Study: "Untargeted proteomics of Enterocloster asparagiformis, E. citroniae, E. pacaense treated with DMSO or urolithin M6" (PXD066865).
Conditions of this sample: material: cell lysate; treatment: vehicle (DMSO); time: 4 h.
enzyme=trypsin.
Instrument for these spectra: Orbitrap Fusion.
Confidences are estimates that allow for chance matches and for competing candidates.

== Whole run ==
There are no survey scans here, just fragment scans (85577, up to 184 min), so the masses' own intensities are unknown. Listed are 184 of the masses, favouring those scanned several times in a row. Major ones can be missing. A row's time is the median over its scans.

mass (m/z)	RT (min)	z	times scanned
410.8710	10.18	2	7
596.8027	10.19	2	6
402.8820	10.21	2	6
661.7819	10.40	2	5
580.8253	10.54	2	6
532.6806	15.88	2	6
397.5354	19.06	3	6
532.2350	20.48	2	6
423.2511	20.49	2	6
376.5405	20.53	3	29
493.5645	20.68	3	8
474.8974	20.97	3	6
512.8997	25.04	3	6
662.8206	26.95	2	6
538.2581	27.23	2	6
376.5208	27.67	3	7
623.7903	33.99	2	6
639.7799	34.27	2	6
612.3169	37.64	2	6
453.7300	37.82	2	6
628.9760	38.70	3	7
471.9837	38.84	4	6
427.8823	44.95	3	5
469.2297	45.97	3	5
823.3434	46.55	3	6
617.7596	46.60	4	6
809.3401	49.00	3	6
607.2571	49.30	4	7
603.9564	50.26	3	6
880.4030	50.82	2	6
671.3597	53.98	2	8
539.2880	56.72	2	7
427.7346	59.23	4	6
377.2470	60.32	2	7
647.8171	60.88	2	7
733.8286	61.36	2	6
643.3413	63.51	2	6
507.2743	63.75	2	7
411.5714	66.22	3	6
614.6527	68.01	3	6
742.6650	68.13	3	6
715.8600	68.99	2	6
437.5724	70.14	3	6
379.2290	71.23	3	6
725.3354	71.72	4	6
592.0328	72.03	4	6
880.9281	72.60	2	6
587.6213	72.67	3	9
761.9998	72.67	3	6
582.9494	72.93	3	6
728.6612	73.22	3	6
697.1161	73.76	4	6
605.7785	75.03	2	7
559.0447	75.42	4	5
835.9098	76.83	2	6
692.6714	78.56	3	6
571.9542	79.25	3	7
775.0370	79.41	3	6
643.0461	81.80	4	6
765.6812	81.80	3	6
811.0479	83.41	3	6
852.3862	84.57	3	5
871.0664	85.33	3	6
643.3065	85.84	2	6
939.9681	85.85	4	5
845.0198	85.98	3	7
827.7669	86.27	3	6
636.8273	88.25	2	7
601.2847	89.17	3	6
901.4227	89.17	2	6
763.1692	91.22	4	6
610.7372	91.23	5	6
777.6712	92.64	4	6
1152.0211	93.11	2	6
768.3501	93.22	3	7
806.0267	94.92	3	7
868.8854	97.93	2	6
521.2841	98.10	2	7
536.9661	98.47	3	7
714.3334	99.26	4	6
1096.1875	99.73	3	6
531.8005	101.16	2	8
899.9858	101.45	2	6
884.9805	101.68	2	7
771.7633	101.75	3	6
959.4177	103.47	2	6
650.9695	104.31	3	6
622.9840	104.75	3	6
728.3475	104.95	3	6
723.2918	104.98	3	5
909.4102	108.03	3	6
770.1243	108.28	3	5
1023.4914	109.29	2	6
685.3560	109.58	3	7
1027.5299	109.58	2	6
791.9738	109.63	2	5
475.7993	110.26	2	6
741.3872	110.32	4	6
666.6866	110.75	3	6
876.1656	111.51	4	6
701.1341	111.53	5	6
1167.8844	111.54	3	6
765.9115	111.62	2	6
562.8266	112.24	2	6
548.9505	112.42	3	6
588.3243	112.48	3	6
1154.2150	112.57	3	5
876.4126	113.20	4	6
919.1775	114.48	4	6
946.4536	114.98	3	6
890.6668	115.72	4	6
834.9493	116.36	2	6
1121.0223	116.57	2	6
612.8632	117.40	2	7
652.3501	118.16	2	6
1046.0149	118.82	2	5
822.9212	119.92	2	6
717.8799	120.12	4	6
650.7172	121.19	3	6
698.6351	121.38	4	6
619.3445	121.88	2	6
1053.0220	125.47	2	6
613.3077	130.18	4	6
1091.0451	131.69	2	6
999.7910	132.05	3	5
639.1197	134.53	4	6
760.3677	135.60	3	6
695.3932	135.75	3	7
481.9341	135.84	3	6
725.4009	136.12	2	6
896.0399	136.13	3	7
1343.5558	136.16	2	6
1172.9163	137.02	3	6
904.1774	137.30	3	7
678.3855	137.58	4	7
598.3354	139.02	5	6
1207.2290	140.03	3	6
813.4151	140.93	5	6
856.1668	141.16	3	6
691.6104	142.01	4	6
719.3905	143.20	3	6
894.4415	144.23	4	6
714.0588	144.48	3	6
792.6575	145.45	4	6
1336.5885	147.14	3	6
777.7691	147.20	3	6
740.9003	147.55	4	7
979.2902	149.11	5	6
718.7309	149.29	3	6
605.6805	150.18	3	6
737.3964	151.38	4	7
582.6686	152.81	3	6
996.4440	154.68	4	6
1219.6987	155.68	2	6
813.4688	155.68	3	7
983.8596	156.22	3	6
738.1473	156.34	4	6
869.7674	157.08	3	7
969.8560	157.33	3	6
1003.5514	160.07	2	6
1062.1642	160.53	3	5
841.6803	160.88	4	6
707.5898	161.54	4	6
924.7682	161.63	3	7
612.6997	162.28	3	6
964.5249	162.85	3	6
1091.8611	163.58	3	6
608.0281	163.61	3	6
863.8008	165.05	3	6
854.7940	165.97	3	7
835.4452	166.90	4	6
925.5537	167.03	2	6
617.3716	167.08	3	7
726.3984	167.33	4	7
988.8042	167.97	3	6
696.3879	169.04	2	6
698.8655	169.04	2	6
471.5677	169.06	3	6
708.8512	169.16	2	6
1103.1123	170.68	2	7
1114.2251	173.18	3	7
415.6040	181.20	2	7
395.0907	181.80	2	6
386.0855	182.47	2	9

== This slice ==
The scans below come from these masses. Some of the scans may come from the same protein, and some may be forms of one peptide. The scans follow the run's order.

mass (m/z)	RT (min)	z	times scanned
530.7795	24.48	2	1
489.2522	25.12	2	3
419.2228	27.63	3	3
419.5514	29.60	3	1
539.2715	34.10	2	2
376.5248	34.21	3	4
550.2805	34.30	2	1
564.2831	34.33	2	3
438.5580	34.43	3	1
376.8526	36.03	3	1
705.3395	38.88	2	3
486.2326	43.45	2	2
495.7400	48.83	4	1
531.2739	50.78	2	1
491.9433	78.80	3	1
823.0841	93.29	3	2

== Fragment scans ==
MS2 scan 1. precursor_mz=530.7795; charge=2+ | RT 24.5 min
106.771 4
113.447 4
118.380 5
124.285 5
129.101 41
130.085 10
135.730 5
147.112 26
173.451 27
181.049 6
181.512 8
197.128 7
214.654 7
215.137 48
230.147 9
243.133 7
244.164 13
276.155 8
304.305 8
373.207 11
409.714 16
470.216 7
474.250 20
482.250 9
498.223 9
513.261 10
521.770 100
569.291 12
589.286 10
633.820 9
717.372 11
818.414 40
Fragment annotation: 521.770 is precursor-H2O²⁺, 215.137 is a2, 129.101 is y1-H2O, 818.414 is y7, 147.112 is y1, 474.250 is y4, 409.714 is y7²⁺, 569.291 is b5-H2O, 373.207 is y3, 717.372 is y6, 589.286 is y5, 130.085 is y1-NH3, 230.147 is internal TK, 276.155 is y2, 243.133 is b2
Match: EITKDTPEK - confident, 99%

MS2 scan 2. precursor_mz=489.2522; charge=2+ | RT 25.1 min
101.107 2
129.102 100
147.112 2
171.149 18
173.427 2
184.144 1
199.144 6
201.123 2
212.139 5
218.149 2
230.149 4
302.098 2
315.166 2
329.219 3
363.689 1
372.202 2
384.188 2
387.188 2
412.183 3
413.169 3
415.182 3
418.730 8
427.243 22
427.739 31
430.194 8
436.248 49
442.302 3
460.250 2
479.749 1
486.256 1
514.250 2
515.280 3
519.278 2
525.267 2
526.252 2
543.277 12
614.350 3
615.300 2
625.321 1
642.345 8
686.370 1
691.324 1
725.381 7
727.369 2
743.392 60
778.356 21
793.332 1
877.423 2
Fragment annotation: 129.102 is y1-H2O, 778.356 is y8, 171.149 is a2, 199.144 is b2, 201.123 is y2-NH3, 519.278 is y5, 101.107 is immonium K, 218.149 is y2, 877.423 is y9, 147.112 is y1, 691.324 is y7, 479.749 is precursor-H2O²⁺
Match: VVSGDTAEAK with an M+1 precursor - probable, 90%

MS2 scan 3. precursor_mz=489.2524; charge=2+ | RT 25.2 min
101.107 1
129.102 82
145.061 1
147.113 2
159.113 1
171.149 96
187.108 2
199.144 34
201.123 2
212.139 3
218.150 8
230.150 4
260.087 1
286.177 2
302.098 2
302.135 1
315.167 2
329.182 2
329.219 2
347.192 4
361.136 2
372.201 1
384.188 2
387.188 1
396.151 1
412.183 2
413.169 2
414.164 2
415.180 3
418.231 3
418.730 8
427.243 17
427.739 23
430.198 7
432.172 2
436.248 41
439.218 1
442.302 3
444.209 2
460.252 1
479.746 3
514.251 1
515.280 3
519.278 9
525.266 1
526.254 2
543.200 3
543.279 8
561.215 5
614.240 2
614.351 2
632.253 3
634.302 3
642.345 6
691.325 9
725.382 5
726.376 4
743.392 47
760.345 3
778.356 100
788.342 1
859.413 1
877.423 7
Fragment annotation: 778.356 is y8, 171.149 is a2, 129.102 is y1-H2O, 199.144 is b2, 691.325 is y7, 519.278 is y5, 218.150 is y2, 877.423 is y9, 347.192 is y3, 418.231 is y4, 479.746 is precursor-H2O²⁺, 760.345 is y8-H2O, 634.302 is y6, 329.182 is y3-H2O, 286.177 is b3, 147.113 is y1, 201.123 is y2-NH3, 187.108 is internal VS, 361.136 is internal SGDT, 260.087 is internal SGD, 439.218 is y9²⁺, 101.107 is immonium K, 145.061 is internal SG, 159.113 is internal VS-CO, 859.413 is y9-H2O, 302.135 is internal TAE
Match: VVSGDTAEAK with an M+1 precursor - confident, 99%

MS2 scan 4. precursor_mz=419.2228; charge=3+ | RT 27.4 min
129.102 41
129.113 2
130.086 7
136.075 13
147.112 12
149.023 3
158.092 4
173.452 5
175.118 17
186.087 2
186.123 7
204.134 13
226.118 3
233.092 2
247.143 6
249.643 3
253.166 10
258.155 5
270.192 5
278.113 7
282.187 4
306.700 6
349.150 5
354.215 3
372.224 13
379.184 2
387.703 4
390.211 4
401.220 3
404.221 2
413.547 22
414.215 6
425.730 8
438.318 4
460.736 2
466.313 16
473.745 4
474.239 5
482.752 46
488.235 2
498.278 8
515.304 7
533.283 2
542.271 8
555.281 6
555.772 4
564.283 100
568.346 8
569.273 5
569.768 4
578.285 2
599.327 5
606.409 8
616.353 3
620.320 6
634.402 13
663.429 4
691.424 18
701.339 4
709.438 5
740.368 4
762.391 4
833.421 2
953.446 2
Fragment annotation: 564.283 is y9²⁺, 482.752 is y8²⁺, 413.547 is precursor-NH3³⁺, 175.118 is y1, 136.075 is immonium Y, 425.730 is y7²⁺, 498.278 is y4-NH3, 515.304 is y4, 278.113 is internal YN, 555.281 is y9-H2O²⁺, 474.239 is y8-NH3²⁺, 258.155 is y4²⁺, 599.327 is y5-NH3, 349.150 is internal YNA, 762.391 is y6-NH3, 473.745 is y8-H2O²⁺, 555.772 is y9-NH3²⁺, 390.211 is y6²⁺, 158.092 is y1-NH3, 249.643 is y4-NH3²⁺, 616.353 is y5, 833.421 is y7-NH3, 186.087 is internal NA, 129.113 is immonium R
Match: KYNAYTPSRR - confident, 99%
Another precursor seems to contribute: IRPVPAGK (2+), giving 147.112 is y1, 204.134 is y2, 270.192 is b2, 372.224 is y4, 466.313 is b4, 568.346 is y6, 634.402 is b6, 691.424 is b7

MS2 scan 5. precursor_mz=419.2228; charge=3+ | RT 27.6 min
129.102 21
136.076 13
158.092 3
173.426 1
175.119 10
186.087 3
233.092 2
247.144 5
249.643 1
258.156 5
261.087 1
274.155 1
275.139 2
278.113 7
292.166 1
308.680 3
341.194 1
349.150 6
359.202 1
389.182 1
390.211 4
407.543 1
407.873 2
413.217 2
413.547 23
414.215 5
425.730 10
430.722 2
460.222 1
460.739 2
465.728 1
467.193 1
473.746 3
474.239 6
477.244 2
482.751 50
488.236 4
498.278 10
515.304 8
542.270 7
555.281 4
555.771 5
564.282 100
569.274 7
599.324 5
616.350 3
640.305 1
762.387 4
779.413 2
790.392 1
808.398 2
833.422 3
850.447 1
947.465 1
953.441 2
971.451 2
The same precursor as scan 4 and at about the same time. Recurring here: that scan's y1, y4, y4²⁺, y5, y6²⁺, y7²⁺, y8²⁺ and y9²⁺.
Fragment annotation: 564.282 is y9²⁺, 482.751 is y8²⁺, 413.547 is precursor-NH3³⁺, 136.076 is immonium Y, 425.730 is y7²⁺, 498.278 is y4-NH3, 175.119 is y1, 515.304 is y4, 278.113 is internal YN, 474.239 is y8-NH3²⁺, 349.150 is internal YNA, 599.324 is y5-NH3, 258.156 is y4²⁺, 555.771 is y9-NH3²⁺, 762.387 is y6-NH3, 555.281 is y9-H2O²⁺, 390.211 is y6²⁺, 616.350 is y5, 158.092 is y1-NH3, 833.422 is y7-NH3, 186.087 is internal NA, 308.680 is y5²⁺, 473.746 is y8-H2O²⁺, 779.413 is y6, 477.244 is b4, 275.139 is b2-NH3, 413.217 is precursor-H2O³⁺, 460.222 is b4-NH3, 249.643 is y4-NH3²⁺, 274.155 is b2-H2O, 640.305 is b5, 850.447 is y7, 341.194 is internal PSR, 292.166 is b2, 389.182 is b3-NH3, 947.465 is y8-NH3
Match: KYNAYTPSRR - confident, 99%

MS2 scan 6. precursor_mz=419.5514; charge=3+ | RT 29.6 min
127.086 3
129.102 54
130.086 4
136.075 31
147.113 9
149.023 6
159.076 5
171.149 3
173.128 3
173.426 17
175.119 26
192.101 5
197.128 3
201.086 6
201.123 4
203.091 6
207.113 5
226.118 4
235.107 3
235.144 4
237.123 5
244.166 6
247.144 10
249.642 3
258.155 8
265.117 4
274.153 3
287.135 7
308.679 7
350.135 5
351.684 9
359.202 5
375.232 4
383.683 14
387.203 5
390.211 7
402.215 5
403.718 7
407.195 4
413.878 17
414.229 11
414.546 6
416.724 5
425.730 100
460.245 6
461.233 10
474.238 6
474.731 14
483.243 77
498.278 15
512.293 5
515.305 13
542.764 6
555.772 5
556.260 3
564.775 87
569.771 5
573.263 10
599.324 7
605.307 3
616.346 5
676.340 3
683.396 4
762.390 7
Compared with scan 4, the neutral mass is about 0.99 Da heavier. Recurring here: scan 4's y1, y4, y4²⁺, y5, y6²⁺ and y7²⁺. Shifted by that mass, divided by the ion's charge: scan 4's y8²⁺ to 483.243, y9²⁺ to 564.775.
Fragment annotation: 425.730 is y7²⁺, 564.775 is y9²⁺, 483.243 is y8²⁺, 136.075 is immonium Y, 175.119 is y1, 413.878 is precursor-NH3³⁺, 498.278 is y4-NH3, 474.731 is y8-NH3²⁺, 515.305 is y4, 258.155 is y4²⁺, 390.211 is y6²⁺, 599.324 is y5-NH3, 762.390 is y6-NH3, 308.679 is y5²⁺, 474.238 is y8-H2O²⁺, 237.123 is internal YT-CO, 555.772 is y9-H2O²⁺, 416.724 is y7-H2O²⁺, 207.113 is internal AY-CO, 616.346 is y5, 350.135 is internal YN[Deamidated]A, 407.195 is b3, 265.117 is internal YT, 249.642 is y4-NH3²⁺, 235.107 is internal AY, 274.153 is b2-H2O, 556.260 is y9-NH3²⁺
Match: KYN[Deamidated]AYTPSRR - confident, 99%

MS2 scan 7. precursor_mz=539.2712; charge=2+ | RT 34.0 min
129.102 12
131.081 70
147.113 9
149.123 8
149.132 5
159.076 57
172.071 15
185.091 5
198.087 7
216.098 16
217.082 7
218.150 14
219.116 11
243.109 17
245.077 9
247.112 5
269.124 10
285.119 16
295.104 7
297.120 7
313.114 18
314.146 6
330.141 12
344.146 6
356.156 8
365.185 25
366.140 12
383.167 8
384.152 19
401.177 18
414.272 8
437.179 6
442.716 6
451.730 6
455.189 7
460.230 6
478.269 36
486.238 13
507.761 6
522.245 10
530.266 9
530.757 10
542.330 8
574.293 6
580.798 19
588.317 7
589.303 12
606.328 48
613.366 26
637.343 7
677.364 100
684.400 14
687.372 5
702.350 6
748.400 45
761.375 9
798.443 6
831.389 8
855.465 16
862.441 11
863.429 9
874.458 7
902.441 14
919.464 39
Fragment annotation: 677.364 is y6, 131.081 is a2, 159.076 is b2, 606.328 is y5, 748.400 is y7, 919.464 is y9, 478.269 is y4, 613.366 is y6-CH4SO, 365.185 is y3, 384.152 is b5-NH3, 313.114 is b4-NH3, 401.177 is b5, 243.109 is internal AGN, 216.098 is b3, 855.465 is y9-CH4SO, 172.071 is internal GN, 684.400 is y7-CH4SO, 902.441 is y9-NH3, 218.150 is y2, 589.303 is y5-NH3, 330.141 is b4, 129.102 is y1-H2O, 862.441 is y8, 530.757 is precursor-NH3²⁺, 147.113 is y1, 530.266 is precursor-H2O²⁺, 383.167 is b5-H2O, 542.330 is y5-CH4SO, 414.272 is y4-CH4SO, 455.189 is b6-NH3, 198.087 is b3-H2O, 314.146 is internal AGNA, 798.443 is y8-CH4SO
Match: SAGNAAQLM[Oxidation]AK - confident, 99%

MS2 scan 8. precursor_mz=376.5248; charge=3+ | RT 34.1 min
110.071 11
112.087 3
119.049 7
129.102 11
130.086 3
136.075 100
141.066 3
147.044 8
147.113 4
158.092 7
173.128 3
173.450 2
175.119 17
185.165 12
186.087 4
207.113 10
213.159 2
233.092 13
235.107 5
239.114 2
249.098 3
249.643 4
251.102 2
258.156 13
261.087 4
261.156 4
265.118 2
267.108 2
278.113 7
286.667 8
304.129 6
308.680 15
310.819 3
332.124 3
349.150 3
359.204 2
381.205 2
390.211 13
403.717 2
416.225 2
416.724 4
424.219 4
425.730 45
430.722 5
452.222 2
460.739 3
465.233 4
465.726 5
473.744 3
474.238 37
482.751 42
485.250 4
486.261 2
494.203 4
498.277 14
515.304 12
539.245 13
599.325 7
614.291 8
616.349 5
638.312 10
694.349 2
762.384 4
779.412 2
Compared with scan 4, the neutral mass is about 128.09 Da lighter. Recurring here: scan 4's y1, y4, y4²⁺, y5, y6²⁺, y7²⁺ and y8²⁺.
Fragment annotation: 136.075 is immonium Y, 425.730 is y7²⁺, 482.751 is y8²⁺, 474.238 is y8-NH3²⁺, 175.119 is y1, 308.680 is y5²⁺, 498.277 is y4-NH3, 390.211 is y6²⁺, 258.156 is y4²⁺, 515.304 is y4, 207.113 is internal AY-CO, 158.092 is y1-NH3, 599.325 is y5-NH3, 278.113 is b2, 235.107 is internal AY, 616.349 is y5, 261.087 is b2-NH3, 186.087 is internal NA, 416.724 is y7-H2O²⁺, 762.384 is y6-NH3, 494.203 is b4-H2O, 249.643 is y4-NH3²⁺, 473.744 is y8-H2O²⁺, 349.150 is b3, 112.087 is immonium R-NH3, 332.124 is b3-NH3, 779.412 is y6, 381.205 is y6-H2O²⁺, 265.118 is internal YT
Match: YNAYTPSRR - confident, 99%

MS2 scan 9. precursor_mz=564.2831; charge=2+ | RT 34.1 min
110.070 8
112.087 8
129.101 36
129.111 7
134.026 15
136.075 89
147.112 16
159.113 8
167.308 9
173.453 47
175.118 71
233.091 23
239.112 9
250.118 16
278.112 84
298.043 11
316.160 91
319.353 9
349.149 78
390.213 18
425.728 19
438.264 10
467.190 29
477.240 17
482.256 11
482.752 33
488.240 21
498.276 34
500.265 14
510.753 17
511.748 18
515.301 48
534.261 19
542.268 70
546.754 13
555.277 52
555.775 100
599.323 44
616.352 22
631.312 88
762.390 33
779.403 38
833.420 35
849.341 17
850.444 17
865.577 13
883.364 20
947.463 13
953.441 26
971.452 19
Same neutral mass as scan 8, at another charge and at about the same time. Recurring here: that scan's b3, y1, y4, y5, y6, y6²⁺, y7²⁺ and y8²⁺.
Fragment annotation: 555.775 is precursor-NH3²⁺, 136.075 is immonium Y, 278.112 is b2, 349.149 is b3, 175.118 is y1, 555.277 is precursor-H2O²⁺, 515.301 is y4, 599.323 is y5-NH3, 779.403 is y6, 833.420 is y7-NH3, 498.276 is y4-NH3, 762.390 is y6-NH3, 482.752 is y8²⁺, 953.441 is b8, 616.352 is y5, 425.728 is y7²⁺, 390.213 is y6²⁺, 850.444 is y7, 250.118 is a2, 947.463 is y8-NH3, 112.087 is immonium R-NH3
Match: YNAYTPSRR - confident, 99%

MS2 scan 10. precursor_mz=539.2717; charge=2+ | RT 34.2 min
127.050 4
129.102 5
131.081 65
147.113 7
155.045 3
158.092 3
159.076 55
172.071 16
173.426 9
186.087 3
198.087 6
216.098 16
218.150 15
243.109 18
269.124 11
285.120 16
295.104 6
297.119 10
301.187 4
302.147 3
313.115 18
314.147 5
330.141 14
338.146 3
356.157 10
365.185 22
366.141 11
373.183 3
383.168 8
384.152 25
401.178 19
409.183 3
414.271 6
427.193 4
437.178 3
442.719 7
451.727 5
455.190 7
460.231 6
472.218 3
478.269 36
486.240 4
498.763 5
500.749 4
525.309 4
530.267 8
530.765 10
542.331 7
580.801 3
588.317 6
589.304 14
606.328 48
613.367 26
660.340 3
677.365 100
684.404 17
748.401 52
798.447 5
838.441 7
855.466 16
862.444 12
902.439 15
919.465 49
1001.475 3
Same precursor as scan 7 and at about the same time. The peaks in common include that scan's y2, y3, y4, y5, y6, y7, y8 and y9.
Fragment annotation: 677.365 is y6, 131.081 is a2, 159.076 is b2, 748.401 is y7, 919.465 is y9, 606.328 is y5, 478.269 is y4, 613.367 is y6-CH4SO, 384.152 is b5-NH3, 365.185 is y3, 401.178 is b5, 313.115 is b4-NH3, 243.109 is internal AGN, 684.404 is y7-CH4SO, 855.466 is y9-CH4SO, 216.098 is b3, 172.071 is internal GN, 902.439 is y9-NH3, 218.150 is y2, 330.141 is b4, 589.304 is y5-NH3, 862.444 is y8, 530.765 is precursor-H2O²⁺ 13C, 383.168 is b5-H2O, 530.267 is precursor-H2O²⁺, 147.113 is y1, 455.190 is b6-NH3, 542.331 is y5-CH4SO, 414.271 is y4-CH4SO, 198.087 is b3-H2O, 314.147 is internal AGNA, 798.447 is y8-CH4SO, 451.727 is y9-NH3²⁺, 129.102 is y1-H2O, 301.187 is y3-CH4SO, 186.087 is internal NA, 158.092 is internal NA-CO, 660.340 is y6-NH3, 472.218 is b6, 302.147 is a4, 373.183 is a5
Match: SAGNAAQLM[Oxidation]AK - confident, 99%

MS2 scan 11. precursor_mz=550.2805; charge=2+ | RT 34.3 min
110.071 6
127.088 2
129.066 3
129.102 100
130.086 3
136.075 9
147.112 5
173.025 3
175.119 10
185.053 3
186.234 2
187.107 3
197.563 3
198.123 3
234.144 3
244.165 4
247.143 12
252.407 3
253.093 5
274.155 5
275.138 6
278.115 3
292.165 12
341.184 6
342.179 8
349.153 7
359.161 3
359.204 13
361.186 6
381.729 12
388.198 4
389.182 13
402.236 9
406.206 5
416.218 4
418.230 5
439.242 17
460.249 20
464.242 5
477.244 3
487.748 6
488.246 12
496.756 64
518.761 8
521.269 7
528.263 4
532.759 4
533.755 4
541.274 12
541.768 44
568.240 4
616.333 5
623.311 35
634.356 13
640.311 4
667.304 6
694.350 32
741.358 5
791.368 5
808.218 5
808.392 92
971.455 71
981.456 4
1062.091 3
Against scan 4, the neutral mass is about 156.10 Da lighter. The peaks in common include scan 4's y1. Moved by the same mass: scan 4's y4 to 359.204 (y3 here), y5 to 460.249 (y4 here).
Fragment annotation: 808.392 is y7, 971.455 is y8, 541.768 is precursor-NH3²⁺, 623.311 is y5, 694.350 is y6, 460.249 is y4, 359.204 is y3, 389.182 is b3-NH3, 292.165 is b2, 541.274 is precursor-H2O²⁺, 175.119 is y1, 136.075 is immonium Y, 342.179 is y3-NH3, 275.138 is b2-NH3, 791.368 is y7-NH3, 274.155 is b2-H2O, 406.206 is b3, 741.358 is b6, 388.198 is b3-H2O, 640.311 is b5, 278.115 is internal YN, 477.244 is b4
Match: KYNAYTPSR - confident, 99%

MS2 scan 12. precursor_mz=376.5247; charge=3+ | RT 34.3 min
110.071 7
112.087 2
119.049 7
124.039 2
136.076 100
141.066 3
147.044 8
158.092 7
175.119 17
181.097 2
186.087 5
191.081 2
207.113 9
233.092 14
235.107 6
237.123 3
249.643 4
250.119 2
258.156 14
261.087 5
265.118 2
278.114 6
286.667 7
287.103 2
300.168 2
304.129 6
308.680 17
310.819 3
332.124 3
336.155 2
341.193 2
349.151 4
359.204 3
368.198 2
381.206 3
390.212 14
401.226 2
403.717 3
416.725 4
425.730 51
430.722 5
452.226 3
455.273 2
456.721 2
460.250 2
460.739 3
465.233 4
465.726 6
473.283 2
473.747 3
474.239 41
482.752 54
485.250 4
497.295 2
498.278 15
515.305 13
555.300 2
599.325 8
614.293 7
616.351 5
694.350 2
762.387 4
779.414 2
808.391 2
Same precursor as scan 8 and at about the same time. The peaks in common include that scan's y4, y4²⁺, y5, y5²⁺, y6, y6²⁺, y7²⁺ and y8²⁺.
Fragment annotation: 136.076 is immonium Y, 482.752 is y8²⁺, 425.730 is y7²⁺, 474.239 is y8-NH3²⁺, 308.680 is y5²⁺, 175.119 is y1, 498.278 is y4-NH3, 258.156 is y4²⁺, 390.212 is y6²⁺, 515.305 is y4, 207.113 is internal AY-CO, 599.325 is y5-NH3, 158.092 is y1-NH3, 278.114 is b2, 235.107 is internal AY, 261.087 is b2-NH3, 616.351 is y5, 186.087 is internal NA, 249.643 is y4-NH3²⁺, 762.387 is y6-NH3, 416.725 is y7-H2O²⁺, 349.151 is b3, 473.747 is y8-H2O²⁺, 332.124 is b3-NH3, 381.206 is y6-H2O²⁺, 237.123 is internal YT-CO, 300.168 is y5-NH3²⁺, 265.118 is internal YT, 341.193 is internal PSR, 112.087 is immonium R-NH3, 779.414 is y6, 250.119 is a2, 401.226 is y3-NH3, 336.155 is internal AYT, 497.295 is y4-H2O
Match: YNAYTPSRR - confident, 99%

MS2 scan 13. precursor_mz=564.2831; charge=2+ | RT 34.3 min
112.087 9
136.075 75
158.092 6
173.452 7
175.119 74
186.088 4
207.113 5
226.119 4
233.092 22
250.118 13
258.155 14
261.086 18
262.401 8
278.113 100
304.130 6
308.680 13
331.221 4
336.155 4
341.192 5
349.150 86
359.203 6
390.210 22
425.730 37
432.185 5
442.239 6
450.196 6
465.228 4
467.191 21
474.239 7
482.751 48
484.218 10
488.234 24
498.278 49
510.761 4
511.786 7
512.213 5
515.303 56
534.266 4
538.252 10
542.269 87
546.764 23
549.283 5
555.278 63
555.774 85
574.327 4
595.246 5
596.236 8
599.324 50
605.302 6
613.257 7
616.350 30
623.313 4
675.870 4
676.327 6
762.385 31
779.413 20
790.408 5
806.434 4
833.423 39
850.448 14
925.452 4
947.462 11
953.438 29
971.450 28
Same precursor as scan 9 and at about the same time. Shared peaks include scan 9's y1, y4, y5, y6, y6²⁺, y7, y7²⁺ and y8²⁺.
Fragment annotation: 278.113 is b2, 349.150 is b3, 555.774 is precursor-NH3²⁺, 136.075 is immonium Y, 175.119 is y1, 555.278 is precursor-H2O²⁺, 515.303 is y4, 599.324 is y5-NH3, 498.278 is y4-NH3, 482.751 is y8²⁺, 833.423 is y7-NH3, 425.730 is y7²⁺, 762.385 is y6-NH3, 616.350 is y5, 953.438 is b8, 390.210 is y6²⁺, 779.413 is y6, 261.086 is b2-NH3, 258.155 is y4²⁺, 850.448 is y7, 308.680 is y5²⁺, 250.118 is a2, 947.462 is y8-NH3, 484.218 is a4, 112.087 is immonium R-NH3, 596.236 is b5-NH3, 474.239 is y8-NH3²⁺, 613.257 is b5, 158.092 is y1-NH3, 450.196 is internal NAYT, 442.239 is internal TPSR, 512.213 is b4, 341.192 is internal PSR, 595.246 is b5-H2O, 925.452 is a8, 336.155 is internal AYT, 186.088 is internal NA, 331.221 is y2
Match: YNAYTPSRR - confident, 99%

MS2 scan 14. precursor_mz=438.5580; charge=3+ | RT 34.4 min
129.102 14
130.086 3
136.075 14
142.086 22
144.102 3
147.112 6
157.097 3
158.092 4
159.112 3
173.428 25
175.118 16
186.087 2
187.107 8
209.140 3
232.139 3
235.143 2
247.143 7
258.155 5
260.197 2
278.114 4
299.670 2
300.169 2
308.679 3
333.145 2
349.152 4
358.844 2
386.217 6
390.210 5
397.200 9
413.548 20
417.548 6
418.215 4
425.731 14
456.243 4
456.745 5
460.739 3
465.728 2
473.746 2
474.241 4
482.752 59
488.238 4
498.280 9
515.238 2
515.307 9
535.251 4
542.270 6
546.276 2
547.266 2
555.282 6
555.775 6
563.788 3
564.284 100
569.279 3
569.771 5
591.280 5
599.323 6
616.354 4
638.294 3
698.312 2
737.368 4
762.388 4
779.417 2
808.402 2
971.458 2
Compared with scan 4, the neutral mass is about 58.01 Da heavier. Shared peaks include that scan's y1, y4, y4²⁺, y5, y6²⁺, y7²⁺, y8²⁺ and y9²⁺.
Fragment annotation: 564.284 is y9²⁺, 482.752 is y8²⁺, 175.118 is y1, 425.731 is y7²⁺, 136.075 is immonium Y, 515.307 is y4, 498.280 is y4-NH3, 555.282 is y9-H2O²⁺, 599.323 is y5-NH3, 555.775 is y9-NH3²⁺, 258.155 is y4²⁺, 390.210 is y6²⁺, 474.241 is y8-NH3²⁺, 762.388 is y6-NH3, 278.114 is internal YN, 616.354 is y5, 535.251 is b4, 158.092 is y1-NH3, 349.152 is internal YNA, 159.112 is a1, 308.679 is y5²⁺, 300.169 is y5-NH3²⁺, 698.312 is b5, 473.746 is y8-H2O²⁺, 186.087 is internal NA, 299.670 is y5-H2O²⁺, 333.145 is b2-NH3, 779.417 is y6
Match: K[Carboxymethyl]YNAYTPSRR - likely, 75%

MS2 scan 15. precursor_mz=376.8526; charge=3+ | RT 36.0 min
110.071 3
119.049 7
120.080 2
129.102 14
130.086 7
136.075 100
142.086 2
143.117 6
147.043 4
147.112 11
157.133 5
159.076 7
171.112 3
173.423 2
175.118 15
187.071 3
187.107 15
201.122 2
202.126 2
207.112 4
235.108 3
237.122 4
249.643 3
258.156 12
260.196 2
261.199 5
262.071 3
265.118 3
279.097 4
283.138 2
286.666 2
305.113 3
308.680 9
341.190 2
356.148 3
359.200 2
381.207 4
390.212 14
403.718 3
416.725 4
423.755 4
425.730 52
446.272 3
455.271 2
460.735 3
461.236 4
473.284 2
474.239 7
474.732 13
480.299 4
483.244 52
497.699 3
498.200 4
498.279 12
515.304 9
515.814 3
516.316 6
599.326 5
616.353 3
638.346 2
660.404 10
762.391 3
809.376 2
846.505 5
Relative to scan 8, the neutral mass is about 0.98 Da heavier. The peaks in common include scan 8's y1, y4, y4²⁺, y5, y5²⁺, y6²⁺ and y7²⁺. Shifted by that mass, divided by the ion's charge: scan 8's b2 to 279.097, y8²⁺ to 483.244.
Fragment annotation: 136.075 is immonium Y, 425.730 is y7²⁺, 483.244 is y8²⁺, 175.118 is y1, 390.212 is y6²⁺, 474.732 is y8-NH3²⁺, 498.279 is y4-NH3, 258.156 is y4²⁺, 515.304 is y4, 308.680 is y5²⁺, 474.239 is y8-H2O²⁺, 159.076 is internal N[Deamidated]A-CO, 599.326 is y5-NH3, 207.112 is internal AY-CO, 416.725 is y7-H2O²⁺, 237.122 is internal YT-CO, 381.207 is y6-H2O²⁺, 279.097 is b2, 249.643 is y4-NH3²⁺, 187.071 is internal N[Deamidated]A, 616.353 is y5, 762.391 is y6-NH3, 235.108 is internal AY, 262.071 is b2-NH3, 265.118 is internal YT, 341.190 is internal PSR
Match: YN[Deamidated]AYTPSRR - confident, 99%

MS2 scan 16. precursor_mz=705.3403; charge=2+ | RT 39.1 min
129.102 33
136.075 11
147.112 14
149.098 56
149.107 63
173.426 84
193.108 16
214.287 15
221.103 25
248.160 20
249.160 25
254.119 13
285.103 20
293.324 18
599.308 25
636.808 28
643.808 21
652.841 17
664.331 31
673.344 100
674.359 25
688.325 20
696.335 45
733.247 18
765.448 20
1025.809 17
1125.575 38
Fragment annotation: 696.335 is precursor-H2O²⁺, 1125.575 is y10, 129.102 is y1-H2O, 636.808 is y11²⁺, 221.103 is b2-CH4SO, 248.160 is y2, 285.103 is b2, 765.448 is y6, 147.112 is y1
Match: HM[Oxidation]TGSDFKEITK - probable, 90%

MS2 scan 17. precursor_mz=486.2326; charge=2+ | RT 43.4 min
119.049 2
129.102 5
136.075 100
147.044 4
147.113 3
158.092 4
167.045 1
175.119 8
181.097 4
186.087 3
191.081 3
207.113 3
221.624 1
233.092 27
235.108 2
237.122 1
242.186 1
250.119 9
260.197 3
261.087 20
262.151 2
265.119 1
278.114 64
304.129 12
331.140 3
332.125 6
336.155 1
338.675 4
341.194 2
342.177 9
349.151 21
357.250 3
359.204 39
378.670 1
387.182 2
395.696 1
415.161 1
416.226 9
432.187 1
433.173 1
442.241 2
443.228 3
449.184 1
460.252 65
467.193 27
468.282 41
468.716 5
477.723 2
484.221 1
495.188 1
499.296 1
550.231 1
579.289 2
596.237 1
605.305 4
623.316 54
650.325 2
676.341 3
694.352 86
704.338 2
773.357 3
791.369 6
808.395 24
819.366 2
Compared with scan 11, this peptide measures about 128.10 Da lighter. Shared peaks include that scan's y1, y3, y4, y5, y6 and y7. Moved by the same mass: scan 11's b3 to 278.114 (b2 here), b4 to 349.151 (b3 here).
Fragment annotation: 136.075 is immonium Y, 694.352 is y6, 460.252 is y4, 278.114 is b2, 623.316 is y5, 359.204 is y3, 808.395 is y7, 349.151 is b3, 261.087 is b2-NH3, 250.119 is a2, 342.177 is y3-NH3, 175.119 is y1, 332.125 is b3-NH3, 791.369 is y7-NH3, 605.305 is y5-H2O, 158.092 is y1-NH3, 338.675 is y6-H2O²⁺, 676.341 is y6-H2O, 186.087 is internal NA, 443.228 is y4-NH3, 207.113 is internal AY-CO, 331.140 is b3-H2O, 442.241 is y4-H2O, 477.723 is precursor-NH3²⁺, 341.194 is y3-H2O, 235.108 is internal AY, 262.151 is y2, 265.119 is internal YT, 596.237 is b5-NH3, 221.624 is y4-H2O²⁺, 336.155 is internal AYT, 495.188 is b4-NH3, 395.696 is y7-H2O²⁺, 237.122 is internal YT-CO
Match: YNAYTPSR - confident, 99%

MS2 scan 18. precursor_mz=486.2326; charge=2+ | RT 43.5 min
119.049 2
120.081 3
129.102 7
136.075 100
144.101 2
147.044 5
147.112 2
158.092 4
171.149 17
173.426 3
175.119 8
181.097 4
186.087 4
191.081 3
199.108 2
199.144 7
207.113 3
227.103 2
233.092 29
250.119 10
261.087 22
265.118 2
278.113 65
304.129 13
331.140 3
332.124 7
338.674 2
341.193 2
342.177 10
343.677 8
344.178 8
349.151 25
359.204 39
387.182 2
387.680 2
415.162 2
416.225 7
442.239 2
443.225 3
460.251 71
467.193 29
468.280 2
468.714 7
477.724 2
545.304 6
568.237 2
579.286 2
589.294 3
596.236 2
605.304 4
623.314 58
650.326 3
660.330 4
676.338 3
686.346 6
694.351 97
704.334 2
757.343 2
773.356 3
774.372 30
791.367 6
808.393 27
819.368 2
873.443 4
The same precursor as scan 17 and at about the same time. Shared peaks include that scan's b2, b3, y1, y3, y4, y5, y6 and y7.
Fragment annotation: 136.075 is immonium Y, 694.351 is y6, 460.251 is y4, 278.113 is b2, 623.314 is y5, 359.204 is y3, 808.393 is y7, 349.151 is b3, 261.087 is b2-NH3, 250.119 is a2, 342.177 is y3-NH3, 175.119 is y1, 332.124 is b3-NH3, 791.367 is y7-NH3, 158.092 is y1-NH3, 186.087 is internal NA, 605.304 is y5-H2O, 181.097 is internal TP-H2O, 676.338 is y6-H2O, 443.225 is y4-NH3, 331.140 is b3-H2O, 338.674 is y6-H2O²⁺, 477.724 is precursor-NH3²⁺, 341.193 is y3-H2O, 442.239 is y4-H2O, 265.118 is internal YT, 199.108 is internal TP, 596.236 is b5-NH3
Match: YNAYTPSR - confident, 99%

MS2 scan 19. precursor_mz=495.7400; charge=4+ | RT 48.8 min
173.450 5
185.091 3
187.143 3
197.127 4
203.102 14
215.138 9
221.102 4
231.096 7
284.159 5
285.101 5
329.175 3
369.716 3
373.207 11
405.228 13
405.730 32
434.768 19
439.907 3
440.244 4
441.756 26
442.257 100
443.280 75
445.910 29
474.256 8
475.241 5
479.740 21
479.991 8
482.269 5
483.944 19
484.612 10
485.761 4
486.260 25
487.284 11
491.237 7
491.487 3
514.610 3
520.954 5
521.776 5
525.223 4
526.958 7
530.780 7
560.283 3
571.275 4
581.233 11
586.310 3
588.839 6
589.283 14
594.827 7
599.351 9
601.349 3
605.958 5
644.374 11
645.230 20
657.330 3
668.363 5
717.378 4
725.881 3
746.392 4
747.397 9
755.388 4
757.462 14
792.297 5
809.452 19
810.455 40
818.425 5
Against scan 16, the neutral mass is about 570.26 Da heavier. The peaks in common include scan 16's b2. Shifted by that mass: that scan's y1 to 717.378 (y6 here), y2 to 818.425 (y7 here).
Fragment annotation: 445.910 is y11³⁺, 479.740 is precursor-CH4SO⁴⁺, 645.230 is b6, 589.283 is y5, 373.207 is y3, 581.233 is b6-CH4SO, 474.256 is y4, 479.991 is precursor-CH4SO⁴⁺ 13C, 594.827 is y10²⁺, 491.237 is precursor-H2O⁴⁺, 530.780 is y9²⁺, 818.425 is y7, 792.297 is b7, 285.101 is b2, 521.776 is y9-H2O²⁺, 668.363 is y11²⁺, 221.102 is b2-CH4SO, 571.275 is y5-H2O, 525.223 is b9²⁺, 717.378 is y6, 586.310 is y10-NH3²⁺, 725.881 is y12²⁺, 491.487 is precursor-NH3⁴⁺
Match: HM[Oxidation]TGSDFKEITKDTPEK - confident, 99%

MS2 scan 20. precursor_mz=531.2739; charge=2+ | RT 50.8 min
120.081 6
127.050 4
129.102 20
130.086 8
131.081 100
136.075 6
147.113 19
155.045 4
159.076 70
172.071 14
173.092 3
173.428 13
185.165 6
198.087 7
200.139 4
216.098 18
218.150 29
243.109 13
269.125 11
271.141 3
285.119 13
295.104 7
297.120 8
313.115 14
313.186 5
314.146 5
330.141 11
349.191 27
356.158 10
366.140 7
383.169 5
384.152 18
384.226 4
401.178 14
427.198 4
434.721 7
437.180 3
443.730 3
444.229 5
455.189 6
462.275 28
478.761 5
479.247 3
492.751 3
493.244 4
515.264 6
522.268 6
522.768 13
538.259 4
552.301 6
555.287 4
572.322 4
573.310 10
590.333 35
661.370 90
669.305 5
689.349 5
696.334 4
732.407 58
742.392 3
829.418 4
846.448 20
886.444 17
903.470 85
Relative to scan 7, the neutral mass is about 15.99 Da lighter. Shared peaks include scan 7's b2, b3, b4, b5, y1 and y2. Shifted by that mass: that scan's y3 to 349.191, y4 to 462.275, y5 to 590.333, y6 to 661.370, y7 to 732.407.
Fragment annotation: 131.081 is a2, 661.370 is y6, 903.470 is y9, 159.076 is b2, 732.407 is y7, 590.333 is y5, 218.150 is y2, 462.275 is y4, 349.191 is y3, 129.102 is y1-H2O, 846.448 is y8, 147.113 is y1, 384.152 is b5-NH3, 216.098 is b3, 886.444 is y9-NH3, 313.115 is b4-NH3, 401.178 is b5, 172.071 is internal GN, 243.109 is internal AGN, 330.141 is b4, 573.310 is y5-NH3, 130.086 is y1-NH3, 198.087 is b3-H2O, 455.189 is b6-NH3, 522.268 is precursor-H2O²⁺, 313.186 is internal AQL, 383.169 is b5-H2O, 314.146 is internal AGNA, 444.229 is internal AQLM, 696.334 is b8-NH3, 829.418 is y8-NH3, 200.139 is y2-H2O, 384.226 is internal AAQL, 271.141 is internal AAQ, 479.247 is y10-NH3²⁺, 443.730 is y9-NH3²⁺
Match: SAGNAAQLMAK - confident, 99%

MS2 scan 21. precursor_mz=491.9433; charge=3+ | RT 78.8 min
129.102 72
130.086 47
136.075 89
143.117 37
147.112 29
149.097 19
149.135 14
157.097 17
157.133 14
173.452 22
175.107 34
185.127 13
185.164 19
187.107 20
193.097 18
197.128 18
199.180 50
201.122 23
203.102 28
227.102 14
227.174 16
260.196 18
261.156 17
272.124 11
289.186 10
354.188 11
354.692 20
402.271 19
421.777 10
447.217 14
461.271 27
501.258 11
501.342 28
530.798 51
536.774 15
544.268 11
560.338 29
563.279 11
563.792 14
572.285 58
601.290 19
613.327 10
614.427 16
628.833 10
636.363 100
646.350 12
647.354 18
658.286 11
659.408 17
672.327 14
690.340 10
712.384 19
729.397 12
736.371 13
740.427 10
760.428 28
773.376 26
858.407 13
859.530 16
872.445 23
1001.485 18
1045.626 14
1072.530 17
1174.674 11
Fragment annotation: 636.363 is y11²⁺, 129.102 is y1-H2O, 130.086 is y1-NH3, 175.107 is a2, 560.338 is y5, 147.112 is y1, 203.102 is b2, 461.271 is y4, 712.384 is internal PEK[Carboxymethyl]SLV, 659.408 is y6, 261.156 is y2, 859.530 is y8, 1045.626 is y9, 1174.674 is y10
Match: TTPEK[Carboxymethyl]SLVVSLNK - likely, 75%

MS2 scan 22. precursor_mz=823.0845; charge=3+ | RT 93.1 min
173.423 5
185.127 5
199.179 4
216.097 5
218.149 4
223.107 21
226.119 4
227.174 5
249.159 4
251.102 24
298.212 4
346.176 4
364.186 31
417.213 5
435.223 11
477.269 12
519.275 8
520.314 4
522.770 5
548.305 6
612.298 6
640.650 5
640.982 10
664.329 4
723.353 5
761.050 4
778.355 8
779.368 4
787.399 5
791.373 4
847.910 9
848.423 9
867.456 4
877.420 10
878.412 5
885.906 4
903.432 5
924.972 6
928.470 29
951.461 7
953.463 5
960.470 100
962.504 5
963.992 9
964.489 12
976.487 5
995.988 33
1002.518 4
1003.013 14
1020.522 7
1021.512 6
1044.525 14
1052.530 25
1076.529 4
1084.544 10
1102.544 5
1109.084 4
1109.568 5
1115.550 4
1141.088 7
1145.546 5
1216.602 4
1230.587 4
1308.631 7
Fragment annotation: 960.470 is y19²⁺, 995.988 is y20²⁺, 364.186 is b3, 928.470 is y19-CH4SO²⁺, 1052.530 is y21²⁺, 251.102 is b2, 223.107 is a2, 964.489 is y20-CH4SO²⁺ 13C, 477.269 is b4, 877.420 is y9, 847.910 is y17²⁺, 963.992 is y20-CH4SO²⁺, 519.275 is y5, 778.355 is y8, 951.461 is y19-H2O²⁺, 1308.631 is y13, 612.298 is internal PQGLTD, 548.305 is b5, 787.399 is b15-NH3²⁺, 227.174 is internal IL, 185.127 is internal LA, 903.432 is y18-NH3²⁺, 976.487 is y10, 520.314 is a5, 226.119 is internal PQ, 298.212 is internal ILA, 199.179 is internal IL-CO, 218.149 is y2, 346.176 is b3-H2O
Match: SYILAPQGLTDGM[Oxidation]KVVSGDTAEAK - confident, 99%

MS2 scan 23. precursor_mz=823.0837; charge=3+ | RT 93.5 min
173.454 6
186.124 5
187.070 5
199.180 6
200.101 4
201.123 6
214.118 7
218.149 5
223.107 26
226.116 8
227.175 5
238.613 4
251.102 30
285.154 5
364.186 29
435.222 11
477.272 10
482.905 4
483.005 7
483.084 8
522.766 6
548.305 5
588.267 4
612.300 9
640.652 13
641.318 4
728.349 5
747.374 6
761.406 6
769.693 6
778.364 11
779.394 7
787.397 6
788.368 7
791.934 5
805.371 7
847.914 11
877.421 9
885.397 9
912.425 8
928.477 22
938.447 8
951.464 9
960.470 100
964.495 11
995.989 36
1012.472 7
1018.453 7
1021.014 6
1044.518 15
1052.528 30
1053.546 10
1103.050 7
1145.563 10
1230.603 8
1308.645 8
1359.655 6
Same precursor as scan 22 and at about the same time. The peaks in common include that scan's y2, y8, y9, y13, y17²⁺, y19²⁺, y20²⁺ and y21²⁺.
Fragment annotation: 960.470 is y19²⁺, 995.989 is y20²⁺, 251.102 is b2, 1052.528 is y21²⁺, 364.186 is b3, 223.107 is a2, 928.477 is y19-CH4SO²⁺, 778.364 is y8, 847.914 is y17²⁺, 477.272 is b4, 612.300 is internal PQGLTD, 951.464 is y19-H2O²⁺, 877.421 is y9, 226.116 is internal PQ, 1308.645 is y13, 787.397 is b15-NH3²⁺, 201.123 is y2-NH3, 199.180 is internal IL-CO, 218.149 is y2, 548.305 is b5, 227.175 is internal IL
Match: SYILAPQGLTDGM[Oxidation]KVVSGDTAEAK - probable, 90%

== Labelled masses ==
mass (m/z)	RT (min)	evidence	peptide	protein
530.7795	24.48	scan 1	EITKDTPEK	rplB
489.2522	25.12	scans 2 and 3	VVSGDTAEAK with an M+1 precursor	a variant or close relative of rplB
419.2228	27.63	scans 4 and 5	KYNAYTPSRR	rplB
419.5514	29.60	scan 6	KYN[Deamidated]AYTPSRR	rplB
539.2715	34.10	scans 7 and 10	SAGNAAQLM[Oxidation]AK	a variant or close relative of rplB
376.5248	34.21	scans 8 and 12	YNAYTPSRR	rplB
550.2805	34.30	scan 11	KYNAYTPSR	rplB
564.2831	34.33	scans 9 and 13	YNAYTPSRR	rplB
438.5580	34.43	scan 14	K[Carboxymethyl]YNAYTPSRR (uncertain)	rplB, if the peptide is right
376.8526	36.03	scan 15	YN[Deamidated]AYTPSRR	rplB
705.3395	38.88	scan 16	HM[Oxidation]TGSDFKEITK	rplB
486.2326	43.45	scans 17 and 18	YNAYTPSR	rplB
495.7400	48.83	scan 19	HM[Oxidation]TGSDFKEITKDTPEK	rplB
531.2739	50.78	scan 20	SAGNAAQLMAK	a variant or close relative of rplB
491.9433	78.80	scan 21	TTPEK[Carboxymethyl]SLVVSLNK (uncertain)	a variant or close relative of rplB, if the peptide is right
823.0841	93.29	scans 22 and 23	SYILAPQGLTDGM[Oxidation]KVVSGDTAEAK	a variant or close relative of rplB

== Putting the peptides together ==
- Scans 1, 2, 3, 4, 5, 6, 7, 8, 9, 10, 11, 12, 13, 15, 16, 17, 18, 19, 20, 22 and 23: 10 peptides of Large ribosomal subunit protein uL2 (rplB, A0A3E2V8H8, Enterocloster citroniae) or of its close relatives. Scans 14 and 21 may belong here too.